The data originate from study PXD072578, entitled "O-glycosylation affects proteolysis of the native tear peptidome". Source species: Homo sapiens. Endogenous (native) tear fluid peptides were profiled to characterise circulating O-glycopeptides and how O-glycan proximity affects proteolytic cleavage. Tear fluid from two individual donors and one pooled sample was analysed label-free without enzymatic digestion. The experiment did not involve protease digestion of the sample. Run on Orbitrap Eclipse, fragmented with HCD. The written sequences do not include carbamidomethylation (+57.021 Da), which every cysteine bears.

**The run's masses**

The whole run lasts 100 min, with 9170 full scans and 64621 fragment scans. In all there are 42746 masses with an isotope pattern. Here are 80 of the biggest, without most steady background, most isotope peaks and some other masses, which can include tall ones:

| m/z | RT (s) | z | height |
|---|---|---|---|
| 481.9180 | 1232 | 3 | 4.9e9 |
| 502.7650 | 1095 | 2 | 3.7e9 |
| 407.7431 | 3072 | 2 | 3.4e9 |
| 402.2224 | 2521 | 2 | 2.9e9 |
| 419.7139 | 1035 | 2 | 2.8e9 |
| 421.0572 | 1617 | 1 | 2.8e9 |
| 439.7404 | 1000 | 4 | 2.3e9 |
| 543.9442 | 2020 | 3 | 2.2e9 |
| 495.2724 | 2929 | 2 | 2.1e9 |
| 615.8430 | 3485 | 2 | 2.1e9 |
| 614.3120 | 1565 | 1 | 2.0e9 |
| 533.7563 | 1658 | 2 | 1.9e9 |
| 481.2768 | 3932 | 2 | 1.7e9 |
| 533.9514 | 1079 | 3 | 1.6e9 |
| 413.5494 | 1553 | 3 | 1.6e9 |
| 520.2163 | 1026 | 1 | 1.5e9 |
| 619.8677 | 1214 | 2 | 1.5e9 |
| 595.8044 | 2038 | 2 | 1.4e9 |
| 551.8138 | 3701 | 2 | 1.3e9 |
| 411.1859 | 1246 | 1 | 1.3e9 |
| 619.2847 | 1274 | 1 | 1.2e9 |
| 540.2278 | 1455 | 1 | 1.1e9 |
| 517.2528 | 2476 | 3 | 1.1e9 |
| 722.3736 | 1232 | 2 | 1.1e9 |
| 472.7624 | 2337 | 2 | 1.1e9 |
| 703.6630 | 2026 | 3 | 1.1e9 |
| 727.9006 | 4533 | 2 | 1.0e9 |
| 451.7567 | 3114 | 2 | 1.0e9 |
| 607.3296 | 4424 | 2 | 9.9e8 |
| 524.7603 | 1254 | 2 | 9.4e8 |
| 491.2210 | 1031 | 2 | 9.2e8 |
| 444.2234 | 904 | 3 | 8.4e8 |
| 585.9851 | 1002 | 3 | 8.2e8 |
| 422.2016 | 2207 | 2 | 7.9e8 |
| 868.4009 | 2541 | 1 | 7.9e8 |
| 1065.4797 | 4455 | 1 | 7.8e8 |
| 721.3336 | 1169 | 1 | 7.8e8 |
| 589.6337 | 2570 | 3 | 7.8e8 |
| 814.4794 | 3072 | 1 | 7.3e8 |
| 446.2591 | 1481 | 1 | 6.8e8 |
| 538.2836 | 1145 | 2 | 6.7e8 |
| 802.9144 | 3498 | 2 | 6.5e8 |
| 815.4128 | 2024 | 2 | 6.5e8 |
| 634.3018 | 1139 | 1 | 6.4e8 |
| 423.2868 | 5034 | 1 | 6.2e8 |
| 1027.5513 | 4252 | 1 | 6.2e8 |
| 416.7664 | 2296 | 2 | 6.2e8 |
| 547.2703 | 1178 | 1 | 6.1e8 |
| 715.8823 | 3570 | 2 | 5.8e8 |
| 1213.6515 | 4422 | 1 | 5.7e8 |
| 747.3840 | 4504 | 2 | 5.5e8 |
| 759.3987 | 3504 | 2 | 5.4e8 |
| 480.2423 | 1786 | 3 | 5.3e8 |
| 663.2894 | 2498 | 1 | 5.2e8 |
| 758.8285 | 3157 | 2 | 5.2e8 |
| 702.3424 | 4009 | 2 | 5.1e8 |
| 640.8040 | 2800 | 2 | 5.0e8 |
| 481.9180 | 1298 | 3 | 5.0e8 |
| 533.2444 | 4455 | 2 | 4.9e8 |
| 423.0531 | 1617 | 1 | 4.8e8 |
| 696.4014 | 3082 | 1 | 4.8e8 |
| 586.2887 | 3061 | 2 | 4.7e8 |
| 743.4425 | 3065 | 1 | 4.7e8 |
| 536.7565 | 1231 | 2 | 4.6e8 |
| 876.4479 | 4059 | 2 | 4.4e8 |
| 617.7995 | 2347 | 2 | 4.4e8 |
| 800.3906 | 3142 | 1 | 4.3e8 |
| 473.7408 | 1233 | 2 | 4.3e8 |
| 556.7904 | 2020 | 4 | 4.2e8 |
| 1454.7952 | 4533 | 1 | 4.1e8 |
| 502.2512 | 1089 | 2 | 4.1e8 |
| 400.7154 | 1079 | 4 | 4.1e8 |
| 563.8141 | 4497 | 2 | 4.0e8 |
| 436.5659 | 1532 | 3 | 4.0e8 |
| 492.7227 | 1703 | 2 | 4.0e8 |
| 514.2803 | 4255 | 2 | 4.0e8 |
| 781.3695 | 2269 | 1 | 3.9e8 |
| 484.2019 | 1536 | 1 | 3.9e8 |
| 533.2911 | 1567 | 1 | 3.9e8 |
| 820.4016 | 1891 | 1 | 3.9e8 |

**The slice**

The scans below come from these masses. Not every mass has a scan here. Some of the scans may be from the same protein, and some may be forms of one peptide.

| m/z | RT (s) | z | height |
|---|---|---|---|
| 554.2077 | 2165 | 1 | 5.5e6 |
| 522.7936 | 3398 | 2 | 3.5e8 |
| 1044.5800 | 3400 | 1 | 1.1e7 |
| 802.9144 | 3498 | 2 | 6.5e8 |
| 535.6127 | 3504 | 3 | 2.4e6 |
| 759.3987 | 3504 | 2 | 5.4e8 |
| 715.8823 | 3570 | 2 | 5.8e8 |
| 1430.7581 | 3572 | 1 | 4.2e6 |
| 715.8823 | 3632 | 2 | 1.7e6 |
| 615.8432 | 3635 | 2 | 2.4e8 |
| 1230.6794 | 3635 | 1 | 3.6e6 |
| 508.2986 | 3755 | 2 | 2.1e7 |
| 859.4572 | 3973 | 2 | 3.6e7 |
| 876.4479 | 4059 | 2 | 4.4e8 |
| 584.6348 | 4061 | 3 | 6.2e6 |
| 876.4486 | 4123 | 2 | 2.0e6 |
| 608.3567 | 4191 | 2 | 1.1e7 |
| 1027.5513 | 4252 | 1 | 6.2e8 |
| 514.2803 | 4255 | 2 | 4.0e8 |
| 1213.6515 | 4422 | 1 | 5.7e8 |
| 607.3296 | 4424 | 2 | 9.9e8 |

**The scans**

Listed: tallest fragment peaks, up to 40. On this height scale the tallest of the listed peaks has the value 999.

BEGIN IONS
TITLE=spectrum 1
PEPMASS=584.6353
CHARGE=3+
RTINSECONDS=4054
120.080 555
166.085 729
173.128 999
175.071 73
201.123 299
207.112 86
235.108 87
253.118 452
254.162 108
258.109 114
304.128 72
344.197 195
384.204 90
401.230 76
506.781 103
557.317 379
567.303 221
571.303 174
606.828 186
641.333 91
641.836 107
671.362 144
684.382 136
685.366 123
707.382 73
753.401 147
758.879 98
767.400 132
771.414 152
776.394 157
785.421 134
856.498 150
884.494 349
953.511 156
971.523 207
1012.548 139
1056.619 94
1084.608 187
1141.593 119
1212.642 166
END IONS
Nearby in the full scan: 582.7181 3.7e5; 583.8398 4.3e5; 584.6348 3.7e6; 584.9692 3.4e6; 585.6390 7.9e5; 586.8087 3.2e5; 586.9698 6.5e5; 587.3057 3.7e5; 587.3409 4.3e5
Candidate: SLPRFPSVSLQEASSF (prob. 99%)
Ion assignments: 120.080 -> imm(F); 166.085 -> y1; 173.128 -> a2; 175.071 -> internal SS; 201.123 -> b2; 235.108 -> y2-H2O; 253.118 -> y2; 254.162 -> internal PR; 258.109 -> internal QE; 401.230 -> internal PRF; 671.362 -> b12²⁺; 684.382 -> internal PRFPSV; 776.394 -> y14²⁺; 785.421 -> b7; 856.498 -> a8; 884.494 -> b8; 953.511 -> b9-H2O; 971.523 -> b9; 1056.619 -> a10; 1084.608 -> b10

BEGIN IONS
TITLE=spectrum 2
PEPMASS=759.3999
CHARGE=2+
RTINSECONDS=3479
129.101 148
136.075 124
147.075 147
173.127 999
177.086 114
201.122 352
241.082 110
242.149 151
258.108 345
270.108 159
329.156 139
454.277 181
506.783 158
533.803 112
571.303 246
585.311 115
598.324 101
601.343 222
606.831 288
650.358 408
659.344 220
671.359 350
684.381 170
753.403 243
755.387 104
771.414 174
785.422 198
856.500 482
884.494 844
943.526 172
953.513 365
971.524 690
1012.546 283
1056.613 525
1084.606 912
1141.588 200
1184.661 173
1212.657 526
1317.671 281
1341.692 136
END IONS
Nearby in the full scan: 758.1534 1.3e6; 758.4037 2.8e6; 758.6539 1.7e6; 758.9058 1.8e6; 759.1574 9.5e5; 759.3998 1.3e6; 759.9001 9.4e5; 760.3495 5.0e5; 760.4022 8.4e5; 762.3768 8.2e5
Compared with scan 1, the neutral mass is about 234.10 Da lighter. Shared peaks include that scan's b2, b7, b8, b9, b10 and b12²⁺. Moved by the same mass, divided by the ion's charge: scan 1's y14²⁺ to 659.344 (y12²⁺ here).
Candidate: SLPRFPSVSLQEAS (prob. 99%)
Ion assignments: 173.127 -> a2; 177.086 -> y2; 201.122 -> b2; 242.149 -> internal LQ; 258.108 -> internal QE; 454.277 -> b4; 533.803 -> b10-H2O²⁺; 585.311 -> internal PRFPS; 598.324 -> b11-NH3²⁺; 601.343 -> b5; 606.831 -> b11²⁺; 659.344 -> y12²⁺; 671.359 -> b12²⁺; 684.381 -> internal PRFPSV; 785.422 -> b7; 856.500 -> a8; 884.494 -> b8; 943.526 -> a9; 953.513 -> b9-H2O; 971.524 -> b9; 1056.613 -> a10; 1084.606 -> b10; 1212.657 -> b11; 1317.671 -> y12; 1341.692 -> b12

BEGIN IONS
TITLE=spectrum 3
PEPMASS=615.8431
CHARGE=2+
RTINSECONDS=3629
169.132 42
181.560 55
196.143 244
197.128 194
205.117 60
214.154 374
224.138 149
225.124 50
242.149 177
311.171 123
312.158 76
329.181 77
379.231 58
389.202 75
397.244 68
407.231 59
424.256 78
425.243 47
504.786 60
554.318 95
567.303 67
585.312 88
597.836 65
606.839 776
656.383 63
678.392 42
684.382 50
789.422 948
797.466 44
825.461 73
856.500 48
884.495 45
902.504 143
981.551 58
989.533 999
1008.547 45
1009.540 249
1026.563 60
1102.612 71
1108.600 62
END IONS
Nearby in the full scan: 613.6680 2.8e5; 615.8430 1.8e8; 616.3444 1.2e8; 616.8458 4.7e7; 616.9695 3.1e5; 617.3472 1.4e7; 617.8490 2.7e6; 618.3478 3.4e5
Candidate: QLSLPRFPSVS (prob. 99%)
Ion assignments: 205.117 -> y2; 214.154 -> a2; 224.138 -> b2-H2O; 225.124 -> b2-NH3; 242.149 -> b2; 311.171 -> b3-H2O; 312.158 -> b3-NH3; 329.181 -> b3; 389.202 -> y4; 424.256 -> b4-H2O; 425.243 -> b4-NH3; 504.786 -> b9-H2O²⁺; 554.318 -> b10-H2O²⁺; 585.312 -> internal PRFPS; 606.839 -> parent-H2O²⁺; 678.392 -> b6-NH3; 684.382 -> internal PRFPSV; 789.422 -> y7; 825.461 -> b7-NH3; 884.495 -> y8-H2O; 902.504 -> y8; 989.533 -> y9; 1008.547 -> b9-H2O; 1009.540 -> b9-NH3; 1026.563 -> b9; 1102.612 -> y10; 1108.600 -> b10-NH3

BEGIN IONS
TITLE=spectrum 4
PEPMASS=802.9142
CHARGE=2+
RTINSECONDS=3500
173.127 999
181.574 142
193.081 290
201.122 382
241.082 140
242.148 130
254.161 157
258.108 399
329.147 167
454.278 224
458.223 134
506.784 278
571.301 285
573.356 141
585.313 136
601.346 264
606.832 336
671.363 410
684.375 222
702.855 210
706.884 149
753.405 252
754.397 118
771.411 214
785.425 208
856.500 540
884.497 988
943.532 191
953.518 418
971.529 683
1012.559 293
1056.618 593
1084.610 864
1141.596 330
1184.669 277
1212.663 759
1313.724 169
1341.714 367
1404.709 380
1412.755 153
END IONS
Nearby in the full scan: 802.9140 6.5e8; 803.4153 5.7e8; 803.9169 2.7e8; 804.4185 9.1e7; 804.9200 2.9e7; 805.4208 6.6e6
Relative to scan 2, the neutral mass is about 87.03 Da heavier. Recurring here: scan 2's b7, b8, b9, b10, b11, b11²⁺, b12 and b12²⁺. Moved by the same mass, divided by the ion's charge: scan 2's y12 to 1404.709 (y13 here), y12²⁺ to 702.855 (y13²⁺ here).
Candidate: SLPRFPSVSLQEASS (prob. 99%)
Ion assignments: 173.127 -> a2; 193.081 -> y2; 201.122 -> b2; 242.148 -> internal LQ; 254.161 -> internal PR; 258.108 -> internal QE; 329.147 -> internal QEA; 454.278 -> b4; 458.223 -> internal SLQE; 585.313 -> internal PRFPS; 601.346 -> b5; 606.832 -> b11²⁺; 671.363 -> b12²⁺; 702.855 -> y13²⁺; 706.884 -> b13²⁺; 785.425 -> b7; 856.500 -> a8; 884.497 -> b8; 943.532 -> a9; 953.518 -> b9-H2O; 971.529 -> b9; 1056.618 -> a10; 1084.610 -> b10; 1184.669 -> a11; 1212.663 -> b11; 1313.724 -> a12; 1341.714 -> b12; 1404.709 -> y13; 1412.755 -> b13

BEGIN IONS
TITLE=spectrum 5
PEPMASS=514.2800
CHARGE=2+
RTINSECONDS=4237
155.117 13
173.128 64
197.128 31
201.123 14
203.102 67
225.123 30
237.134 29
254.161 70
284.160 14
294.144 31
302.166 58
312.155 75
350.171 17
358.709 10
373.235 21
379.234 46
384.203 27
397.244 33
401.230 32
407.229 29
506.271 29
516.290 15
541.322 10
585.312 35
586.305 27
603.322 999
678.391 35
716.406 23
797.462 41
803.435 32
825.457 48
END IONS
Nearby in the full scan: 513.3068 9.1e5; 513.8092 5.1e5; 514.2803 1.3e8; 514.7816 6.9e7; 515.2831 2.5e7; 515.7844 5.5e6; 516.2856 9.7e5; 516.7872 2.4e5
Candidate: (-17.03)-QLSLPRFPS (prob. 99%)
Ion assignments: 173.128 -> internal LS-CO; 197.128 -> a2; 201.123 -> internal LS; 203.102 -> y2; 225.123 -> b2; 254.161 -> internal PR; 284.160 -> a3; 294.144 -> b3-H2O; 302.166 -> y5²⁺; 312.155 -> b3; 350.171 -> y3; 358.709 -> y6²⁺; 401.230 -> internal PRF; 407.229 -> b4-H2O; 506.271 -> y4; 585.312 -> y5-H2O; 586.305 -> y5-NH3; 603.322 -> y5; 678.391 -> b6; 716.406 -> y6; 797.462 -> a7; 803.435 -> y7; 825.457 -> b7

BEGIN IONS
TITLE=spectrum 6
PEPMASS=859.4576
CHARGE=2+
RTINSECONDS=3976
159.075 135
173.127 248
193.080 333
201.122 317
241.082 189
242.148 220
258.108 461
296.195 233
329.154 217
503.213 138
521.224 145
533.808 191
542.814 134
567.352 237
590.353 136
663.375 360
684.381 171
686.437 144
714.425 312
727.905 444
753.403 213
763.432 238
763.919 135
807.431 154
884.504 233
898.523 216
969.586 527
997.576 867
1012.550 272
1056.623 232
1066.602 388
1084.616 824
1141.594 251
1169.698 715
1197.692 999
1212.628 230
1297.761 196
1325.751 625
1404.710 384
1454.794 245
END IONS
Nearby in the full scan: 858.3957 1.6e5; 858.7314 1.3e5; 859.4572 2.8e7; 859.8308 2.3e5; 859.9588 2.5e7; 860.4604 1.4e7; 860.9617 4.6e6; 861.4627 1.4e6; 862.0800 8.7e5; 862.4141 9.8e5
Relative to scan 4, this peptide measures about 113.09 Da heavier. The peaks in common include that scan's y2 and y13. Shifted by that mass: that scan's b4 to 567.352 (b5 here), b5 to 714.425 (b6 here), b7 to 898.523 (b8 here), b8 to 997.576 (b9 here), b9 to 1084.616 (b10 here).
Candidate: LSLPRFPSVSLQEASS (prob. 99%)
Ion assignments: 159.075 -> internal AS; 173.127 -> a2; 193.080 -> y2; 201.122 -> b2; 242.148 -> internal LQ; 258.108 -> internal QE; 296.195 -> b3-H2O; 503.213 -> y5-H2O; 521.224 -> y5; 533.808 -> b10-H2O²⁺; 542.814 -> b10²⁺; 567.352 -> b5; 590.353 -> b11-H2O²⁺; 663.375 -> b12²⁺; 684.381 -> internal PRFPSV; 714.425 -> b6; 727.905 -> b13²⁺; 763.432 -> b14²⁺; 898.523 -> b8; 969.586 -> a9; 997.576 -> b9; 1066.602 -> b10-H2O; 1084.616 -> b10; 1169.698 -> a11; 1197.692 -> b11; 1297.761 -> a12; 1325.751 -> b12; 1404.710 -> y13; 1454.794 -> b13

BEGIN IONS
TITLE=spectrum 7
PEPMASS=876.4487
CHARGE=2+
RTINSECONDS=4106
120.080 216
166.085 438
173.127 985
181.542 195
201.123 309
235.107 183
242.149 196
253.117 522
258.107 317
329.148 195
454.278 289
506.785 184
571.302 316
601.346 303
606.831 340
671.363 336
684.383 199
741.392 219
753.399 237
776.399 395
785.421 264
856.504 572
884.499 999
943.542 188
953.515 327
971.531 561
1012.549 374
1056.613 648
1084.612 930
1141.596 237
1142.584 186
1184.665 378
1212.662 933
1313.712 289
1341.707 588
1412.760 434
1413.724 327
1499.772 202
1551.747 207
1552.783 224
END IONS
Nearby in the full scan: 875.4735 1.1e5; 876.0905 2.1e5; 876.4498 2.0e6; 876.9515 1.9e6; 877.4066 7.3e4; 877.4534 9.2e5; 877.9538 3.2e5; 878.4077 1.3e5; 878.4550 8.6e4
Same neutral mass as scan 1, at another charge. Recurring here: scan 1's b7, b8, b9, b10, b12²⁺, y1, y2 and y14²⁺.
Candidate: SLPRFPSVSLQEASSF (prob. 99%)
Ion assignments: 120.080 -> imm(F); 166.085 -> y1; 173.127 -> a2; 201.123 -> b2; 235.107 -> y2-H2O; 242.149 -> internal LQ; 253.117 -> y2; 258.107 -> internal QE; 454.278 -> b4; 601.346 -> b5; 606.831 -> b11²⁺; 671.363 -> b12²⁺; 684.383 -> internal PRFPSV; 741.392 -> b14-H2O²⁺; 776.399 -> y14²⁺; 785.421 -> b7; 856.504 -> a8; 884.499 -> b8; 953.515 -> b9-H2O; 971.531 -> b9; 1056.613 -> a10; 1084.612 -> b10; 1212.662 -> b11; 1313.712 -> a12; 1341.707 -> b12; 1412.760 -> b13; 1499.772 -> b14

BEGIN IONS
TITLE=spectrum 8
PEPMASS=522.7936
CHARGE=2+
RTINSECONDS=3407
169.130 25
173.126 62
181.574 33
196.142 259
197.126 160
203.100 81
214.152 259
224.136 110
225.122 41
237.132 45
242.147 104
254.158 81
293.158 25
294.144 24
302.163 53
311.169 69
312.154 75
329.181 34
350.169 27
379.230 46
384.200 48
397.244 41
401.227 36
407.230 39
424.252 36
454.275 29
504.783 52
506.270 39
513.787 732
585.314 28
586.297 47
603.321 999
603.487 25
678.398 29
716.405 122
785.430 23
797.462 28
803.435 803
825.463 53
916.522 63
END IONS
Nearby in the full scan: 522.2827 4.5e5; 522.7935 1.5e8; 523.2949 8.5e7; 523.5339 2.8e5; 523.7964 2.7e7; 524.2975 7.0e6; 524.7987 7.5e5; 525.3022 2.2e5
Against scan 5, the neutral mass is about 17.03 Da heavier. The peaks in common include scan 5's y2, y3, y4, y5, y5²⁺, y6 and y7. Moved by the same mass: that scan's b2 to 242.147, b3 to 329.181.
Candidate: QLSLPRFPS (prob. 99%)
Ion assignments: 203.100 -> y2; 214.152 -> a2; 224.136 -> b2-H2O; 225.122 -> b2-NH3; 242.147 -> b2; 254.158 -> internal PR; 293.158 -> y5-H2O²⁺; 302.163 -> y5²⁺; 311.169 -> b3-H2O; 312.154 -> b3-NH3; 329.181 -> b3; 350.169 -> y3; 401.227 -> internal PRF; 424.252 -> b4-H2O; 454.275 -> internal SLPR; 506.270 -> y4; 513.787 -> parent-H2O²⁺; 585.314 -> y5-H2O; 586.297 -> y5-NH3; 603.321 -> y5; 678.398 -> b6-NH3; 716.405 -> y6; 785.430 -> y7-H2O; 803.435 -> y7; 825.463 -> b7-NH3; 916.522 -> y8

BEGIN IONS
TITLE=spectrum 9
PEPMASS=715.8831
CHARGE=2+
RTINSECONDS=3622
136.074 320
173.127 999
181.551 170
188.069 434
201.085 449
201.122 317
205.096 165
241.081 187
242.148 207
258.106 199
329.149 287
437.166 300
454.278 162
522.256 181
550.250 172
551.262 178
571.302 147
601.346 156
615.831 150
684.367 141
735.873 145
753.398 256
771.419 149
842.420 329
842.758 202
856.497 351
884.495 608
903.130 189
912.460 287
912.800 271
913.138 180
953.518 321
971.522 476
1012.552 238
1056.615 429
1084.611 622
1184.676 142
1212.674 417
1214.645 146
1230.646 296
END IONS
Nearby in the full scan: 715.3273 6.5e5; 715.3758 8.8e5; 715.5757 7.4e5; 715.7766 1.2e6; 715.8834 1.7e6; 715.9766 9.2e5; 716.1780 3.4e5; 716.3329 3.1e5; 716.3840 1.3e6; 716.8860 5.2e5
Relative to scan 2, the neutral mass is about 87.03 Da lighter. Shared peaks include that scan's b2, b4, b5, b8, b9, b10 and b11. Moved by the same mass, divided by the ion's charge: that scan's y12 to 1230.646 (y11 here), y12²⁺ to 615.831 (y11²⁺ here).
Candidate: SLPRFPSVSLQEA (prob. 99%)
Ion assignments: 173.127 -> a2; 201.085 -> y2-H2O; 201.122 -> b2; 242.148 -> internal LQ; 258.106 -> internal QE; 329.149 -> y3-H2O; 454.278 -> b4; 601.346 -> b5; 615.831 -> y11²⁺; 856.497 -> a8; 884.495 -> b8; 953.518 -> b9-H2O; 971.522 -> b9; 1056.615 -> a10; 1084.611 -> b10; 1184.676 -> a11; 1212.674 -> b11; 1230.646 -> y11

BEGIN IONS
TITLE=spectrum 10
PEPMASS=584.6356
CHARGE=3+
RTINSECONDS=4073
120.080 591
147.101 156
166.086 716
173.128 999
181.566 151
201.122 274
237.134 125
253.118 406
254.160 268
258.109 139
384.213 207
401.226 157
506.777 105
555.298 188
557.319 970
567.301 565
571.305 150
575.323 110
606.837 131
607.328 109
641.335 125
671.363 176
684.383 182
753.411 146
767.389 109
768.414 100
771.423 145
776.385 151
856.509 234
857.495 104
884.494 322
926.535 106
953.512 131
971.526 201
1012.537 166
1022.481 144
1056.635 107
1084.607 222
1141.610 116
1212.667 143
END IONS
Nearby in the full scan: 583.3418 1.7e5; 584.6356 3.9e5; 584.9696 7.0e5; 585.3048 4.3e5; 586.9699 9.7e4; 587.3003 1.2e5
The same precursor as scan 1 and at about the same time. Recurring here: that scan's b2, b8, b9, b10, b12²⁺, y1, y2 and y14²⁺.
Candidate: SLPRFPSVSLQEASSF (prob. 99%)
Ion assignments: 120.080 -> imm(F); 166.086 -> y1; 173.128 -> a2; 201.122 -> b2; 253.118 -> y2; 254.160 -> internal PR; 258.109 -> internal QE; 384.213 -> b7-H2O²⁺; 401.226 -> internal PRF; 606.837 -> b11²⁺; 671.363 -> b12²⁺; 684.383 -> internal PRFPSV; 767.389 -> y14-H2O²⁺; 776.385 -> y14²⁺; 884.494 -> b8; 953.512 -> b9-H2O; 971.526 -> b9; 1084.607 -> b10; 1212.667 -> b11

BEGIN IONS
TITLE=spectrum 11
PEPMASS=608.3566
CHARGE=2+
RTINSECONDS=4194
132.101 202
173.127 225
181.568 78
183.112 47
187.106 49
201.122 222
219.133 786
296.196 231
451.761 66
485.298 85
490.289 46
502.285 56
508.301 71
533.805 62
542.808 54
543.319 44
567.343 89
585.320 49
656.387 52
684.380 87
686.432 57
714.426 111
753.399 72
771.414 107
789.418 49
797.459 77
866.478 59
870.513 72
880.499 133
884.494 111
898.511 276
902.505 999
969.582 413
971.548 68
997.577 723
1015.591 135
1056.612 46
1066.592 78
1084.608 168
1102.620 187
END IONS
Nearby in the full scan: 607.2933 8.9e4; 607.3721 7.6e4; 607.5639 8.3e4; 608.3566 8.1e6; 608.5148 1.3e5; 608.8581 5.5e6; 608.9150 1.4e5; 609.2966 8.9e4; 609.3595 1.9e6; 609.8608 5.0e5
Compared with scan 6, the neutral mass is about 502.20 Da lighter. Recurring here: that scan's b2, b6, b8, b9, b10 and b10²⁺. Moved by the same mass: scan 6's y13 to 902.505 (y8 here).
Candidate: LSLPRFPSVSL (prob. 99%)
Ion assignments: 132.101 -> y1; 173.127 -> a2; 183.112 -> b2-H2O; 187.106 -> internal SV; 201.122 -> b2; 219.133 -> y2; 296.196 -> b3-H2O; 451.761 -> y8²⁺; 490.289 -> b9-H2O²⁺; 502.285 -> y5; 508.301 -> y9²⁺; 533.805 -> b10-H2O²⁺; 542.808 -> b10²⁺; 684.380 -> internal PRFPSV; 686.432 -> a6; 714.426 -> b6; 870.513 -> a8; 880.499 -> b8-H2O; 884.494 -> y8-H2O; 898.511 -> b8; 902.505 -> y8; 969.582 -> a9; 997.577 -> b9; 1015.591 -> y9; 1056.612 -> a10; 1066.592 -> b10-H2O; 1084.608 -> b10; 1102.620 -> y10

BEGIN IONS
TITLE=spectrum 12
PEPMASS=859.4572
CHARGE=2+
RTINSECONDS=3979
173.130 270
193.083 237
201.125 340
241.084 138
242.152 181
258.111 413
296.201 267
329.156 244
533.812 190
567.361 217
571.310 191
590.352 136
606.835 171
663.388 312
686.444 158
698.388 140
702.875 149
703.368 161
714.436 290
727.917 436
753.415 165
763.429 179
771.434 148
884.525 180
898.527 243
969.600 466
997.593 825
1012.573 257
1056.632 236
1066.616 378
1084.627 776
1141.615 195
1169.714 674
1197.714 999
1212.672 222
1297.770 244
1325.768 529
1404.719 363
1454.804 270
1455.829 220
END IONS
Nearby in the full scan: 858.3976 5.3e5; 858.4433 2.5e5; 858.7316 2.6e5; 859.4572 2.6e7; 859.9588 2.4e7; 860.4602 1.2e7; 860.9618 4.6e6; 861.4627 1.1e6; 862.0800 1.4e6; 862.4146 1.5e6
Same precursor as scan 6 and at about the same time. Shared peaks include scan 6's b11, b12, b12²⁺, b13, b13²⁺, b14²⁺, y2 and y13.
Candidate: LSLPRFPSVSLQEASS (prob. 99%)
Ion assignments: 173.130 -> a2; 193.083 -> y2; 201.125 -> b2; 242.152 -> internal LQ; 258.111 -> internal QE; 296.201 -> b3-H2O; 533.812 -> b10-H2O²⁺; 567.361 -> b5; 590.352 -> b11-H2O²⁺; 663.388 -> b12²⁺; 686.444 -> a6; 702.875 -> y13²⁺; 714.436 -> b6; 727.917 -> b13²⁺; 763.429 -> b14²⁺; 898.527 -> b8; 969.600 -> a9; 997.593 -> b9; 1056.632 -> a10; 1066.616 -> b10-H2O; 1084.627 -> b10; 1169.714 -> a11; 1197.714 -> b11; 1297.770 -> a12; 1325.768 -> b12; 1404.719 -> y13; 1454.804 -> b13

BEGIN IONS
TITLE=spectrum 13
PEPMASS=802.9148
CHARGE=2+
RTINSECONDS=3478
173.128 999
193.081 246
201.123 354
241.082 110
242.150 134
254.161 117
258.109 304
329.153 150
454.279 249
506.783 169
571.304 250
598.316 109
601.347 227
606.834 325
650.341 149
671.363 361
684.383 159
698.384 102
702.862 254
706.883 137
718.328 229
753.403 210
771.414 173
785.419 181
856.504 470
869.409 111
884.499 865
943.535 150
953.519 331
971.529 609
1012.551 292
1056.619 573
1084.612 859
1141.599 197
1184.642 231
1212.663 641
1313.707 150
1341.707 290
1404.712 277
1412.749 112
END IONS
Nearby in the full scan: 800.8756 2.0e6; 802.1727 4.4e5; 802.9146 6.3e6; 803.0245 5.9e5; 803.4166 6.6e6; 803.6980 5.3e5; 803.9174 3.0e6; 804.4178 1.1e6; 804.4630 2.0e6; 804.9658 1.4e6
The same precursor as scan 4 and at about the same time. The peaks in common include scan 4's b11²⁺, b12, b12²⁺, b13, b13²⁺, y2, y13 and y13²⁺.
Candidate: SLPRFPSVSLQEASS (prob. 99%)
Ion assignments: 173.128 -> a2; 193.081 -> y2; 201.123 -> b2; 242.150 -> internal LQ; 254.161 -> internal PR; 258.109 -> internal QE; 454.279 -> b4; 598.316 -> b11-NH3²⁺; 601.347 -> b5; 606.834 -> b11²⁺; 671.363 -> b12²⁺; 684.383 -> internal PRFPSV; 702.862 -> y13²⁺; 706.883 -> b13²⁺; 785.419 -> b7; 856.504 -> a8; 884.499 -> b8; 943.535 -> a9; 953.519 -> b9-H2O; 971.529 -> b9; 1056.619 -> a10; 1084.612 -> b10; 1212.663 -> b11; 1341.707 -> b12; 1404.712 -> y13; 1412.749 -> b13

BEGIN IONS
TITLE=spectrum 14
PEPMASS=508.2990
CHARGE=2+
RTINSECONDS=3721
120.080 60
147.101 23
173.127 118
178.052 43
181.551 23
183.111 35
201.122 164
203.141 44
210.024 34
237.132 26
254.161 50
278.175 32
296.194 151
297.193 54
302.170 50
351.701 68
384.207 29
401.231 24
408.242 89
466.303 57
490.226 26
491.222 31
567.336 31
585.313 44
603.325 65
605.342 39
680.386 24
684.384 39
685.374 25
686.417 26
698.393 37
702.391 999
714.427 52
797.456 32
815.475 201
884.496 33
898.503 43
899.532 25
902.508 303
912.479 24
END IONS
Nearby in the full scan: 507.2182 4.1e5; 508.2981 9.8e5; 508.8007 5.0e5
Compared with scan 11, the neutral mass is about 200.12 Da lighter. Shared peaks include that scan's b2, b6 and b8. Moved by the same mass, divided by the ion's charge: that scan's y5 to 302.170 (y3 here), y8 to 702.391 (y6 here), y8²⁺ to 351.701 (y6²⁺ here), y9 to 815.475 (y7 here), y9²⁺ to 408.242 (y7²⁺ here).
Candidate: LSLPRFPSV (prob. 99%)
Ion assignments: 120.080 -> imm(F); 173.127 -> a2; 183.111 -> b2-H2O; 201.122 -> b2; 254.161 -> internal PR; 296.194 -> b3-H2O; 302.170 -> y3; 351.701 -> y6²⁺; 401.231 -> internal PRF; 408.242 -> y7²⁺; 585.313 -> internal PRFPS; 605.342 -> y5; 684.384 -> y6-H2O; 685.374 -> y6-NH3; 702.391 -> y6; 714.427 -> b6; 797.456 -> y7-H2O; 815.475 -> y7; 884.496 -> y8-H2O; 898.503 -> b8; 902.508 -> y8

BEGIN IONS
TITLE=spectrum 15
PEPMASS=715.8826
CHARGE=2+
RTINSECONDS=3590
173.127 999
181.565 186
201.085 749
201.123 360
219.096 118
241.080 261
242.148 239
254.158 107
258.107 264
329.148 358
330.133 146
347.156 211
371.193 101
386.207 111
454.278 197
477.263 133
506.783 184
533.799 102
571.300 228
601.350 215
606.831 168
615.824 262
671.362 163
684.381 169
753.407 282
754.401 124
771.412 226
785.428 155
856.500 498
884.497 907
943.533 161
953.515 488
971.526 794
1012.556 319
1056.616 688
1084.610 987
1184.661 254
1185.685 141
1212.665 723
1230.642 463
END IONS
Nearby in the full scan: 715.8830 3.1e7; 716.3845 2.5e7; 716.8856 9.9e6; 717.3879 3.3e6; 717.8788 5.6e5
The same precursor as scan 9. The peaks in common include scan 9's b4, b5, b8, b9, b10, b11, y11 and y11²⁺.
Candidate: SLPRFPSVSLQEA (prob. 99%)
Ion assignments: 173.127 -> a2; 201.085 -> y2-H2O; 201.123 -> b2; 219.096 -> y2; 242.148 -> internal LQ; 254.158 -> internal PR; 258.107 -> internal QE; 329.148 -> y3-H2O; 330.133 -> y3-NH3; 347.156 -> y3; 371.193 -> internal LQE; 454.278 -> b4; 477.263 -> b9-H2O²⁺; 533.799 -> b10-H2O²⁺; 601.350 -> b5; 606.831 -> b11²⁺; 615.824 -> y11²⁺; 671.362 -> b12²⁺; 684.381 -> internal PRFPSV; 785.428 -> b7; 856.500 -> a8; 884.497 -> b8; 943.533 -> a9; 953.515 -> b9-H2O; 971.526 -> b9; 1056.616 -> a10; 1084.610 -> b10; 1212.665 -> b11; 1230.642 -> y11

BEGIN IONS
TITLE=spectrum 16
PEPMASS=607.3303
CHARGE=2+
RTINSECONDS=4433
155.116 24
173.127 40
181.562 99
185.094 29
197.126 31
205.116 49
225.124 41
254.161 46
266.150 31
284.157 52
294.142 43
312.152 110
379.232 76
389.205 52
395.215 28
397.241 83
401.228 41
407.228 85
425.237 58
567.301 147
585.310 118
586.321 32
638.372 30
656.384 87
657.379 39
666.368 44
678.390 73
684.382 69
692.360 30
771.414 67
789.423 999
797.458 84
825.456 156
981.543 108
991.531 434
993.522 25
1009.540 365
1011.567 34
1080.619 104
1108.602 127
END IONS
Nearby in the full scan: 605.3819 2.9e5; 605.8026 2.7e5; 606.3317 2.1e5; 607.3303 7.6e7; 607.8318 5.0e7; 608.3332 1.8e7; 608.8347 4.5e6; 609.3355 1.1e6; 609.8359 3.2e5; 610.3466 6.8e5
Compared with scan 3, the neutral mass is about 17.03 Da lighter. Shared peaks include that scan's y2, y4 and y7. Shifted by that mass: scan 3's b2 to 225.124, b3 to 312.152, b9 to 1009.540.
Candidate: (-17.03)-QLSLPRFPSVS (prob. 99%)
Ion assignments: 197.126 -> a2; 205.116 -> y2; 225.124 -> b2; 254.161 -> internal PR; 284.157 -> a3; 294.142 -> b3-H2O; 312.152 -> b3; 389.205 -> y4; 395.215 -> y7²⁺; 397.241 -> a4; 401.228 -> internal PRF; 407.228 -> b4-H2O; 425.237 -> b4; 585.310 -> internal PRFPS; 678.390 -> b6; 684.382 -> internal PRFPSV; 692.360 -> y6; 771.414 -> y7-H2O; 789.423 -> y7; 797.458 -> a7; 825.456 -> b7; 981.543 -> a9; 991.531 -> b9-H2O; 1009.540 -> b9; 1080.619 -> a10; 1108.602 -> b10

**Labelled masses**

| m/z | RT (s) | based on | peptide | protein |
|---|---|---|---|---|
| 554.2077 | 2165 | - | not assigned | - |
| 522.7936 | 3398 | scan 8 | QLSLPRFPS | PRR4 |
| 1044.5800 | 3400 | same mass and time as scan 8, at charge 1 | QLSLPRFPS | PRR4 |
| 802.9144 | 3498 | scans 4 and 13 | SLPRFPSVSLQEASS | PRR4 |
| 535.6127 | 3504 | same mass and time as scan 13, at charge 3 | SLPRFPSVSLQEASS | PRR4 |
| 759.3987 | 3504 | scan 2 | SLPRFPSVSLQEAS | PRR4 |
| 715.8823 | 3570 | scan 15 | SLPRFPSVSLQEA | PRR4 |
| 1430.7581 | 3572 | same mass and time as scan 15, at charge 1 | SLPRFPSVSLQEA | PRR4 |
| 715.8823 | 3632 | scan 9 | SLPRFPSVSLQEA | PRR4 |
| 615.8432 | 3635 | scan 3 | QLSLPRFPSVS | PRR4 |
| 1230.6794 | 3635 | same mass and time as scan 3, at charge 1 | QLSLPRFPSVS | PRR4 |
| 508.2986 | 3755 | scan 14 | LSLPRFPSV | PRR4 |
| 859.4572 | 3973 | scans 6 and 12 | LSLPRFPSVSLQEASS | PRR4 |
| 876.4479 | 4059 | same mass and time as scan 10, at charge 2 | SLPRFPSVSLQEASSF | PRR4 |
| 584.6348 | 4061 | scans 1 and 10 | SLPRFPSVSLQEASSF | PRR4 |
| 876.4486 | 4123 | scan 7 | SLPRFPSVSLQEASSF | PRR4 |
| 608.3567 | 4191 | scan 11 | LSLPRFPSVSL | PRR4 |
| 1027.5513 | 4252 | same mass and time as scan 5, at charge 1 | (-17.03)-QLSLPRFPS | PRR4 |
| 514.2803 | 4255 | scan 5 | (-17.03)-QLSLPRFPS | PRR4 |
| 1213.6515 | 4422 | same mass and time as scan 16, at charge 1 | (-17.03)-QLSLPRFPSVS | PRR4 |
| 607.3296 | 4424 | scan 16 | (-17.03)-QLSLPRFPSVS | PRR4 |

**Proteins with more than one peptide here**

- Scans 1, 2, 3, 4, 5, 6, 7, 8, 9, 10, 11, 12, 13, 14, 15 and 16: 9 peptides of Proline-rich protein 4 (PRR4, Q16378). These scans cover residues 101-118 of its 134 residues.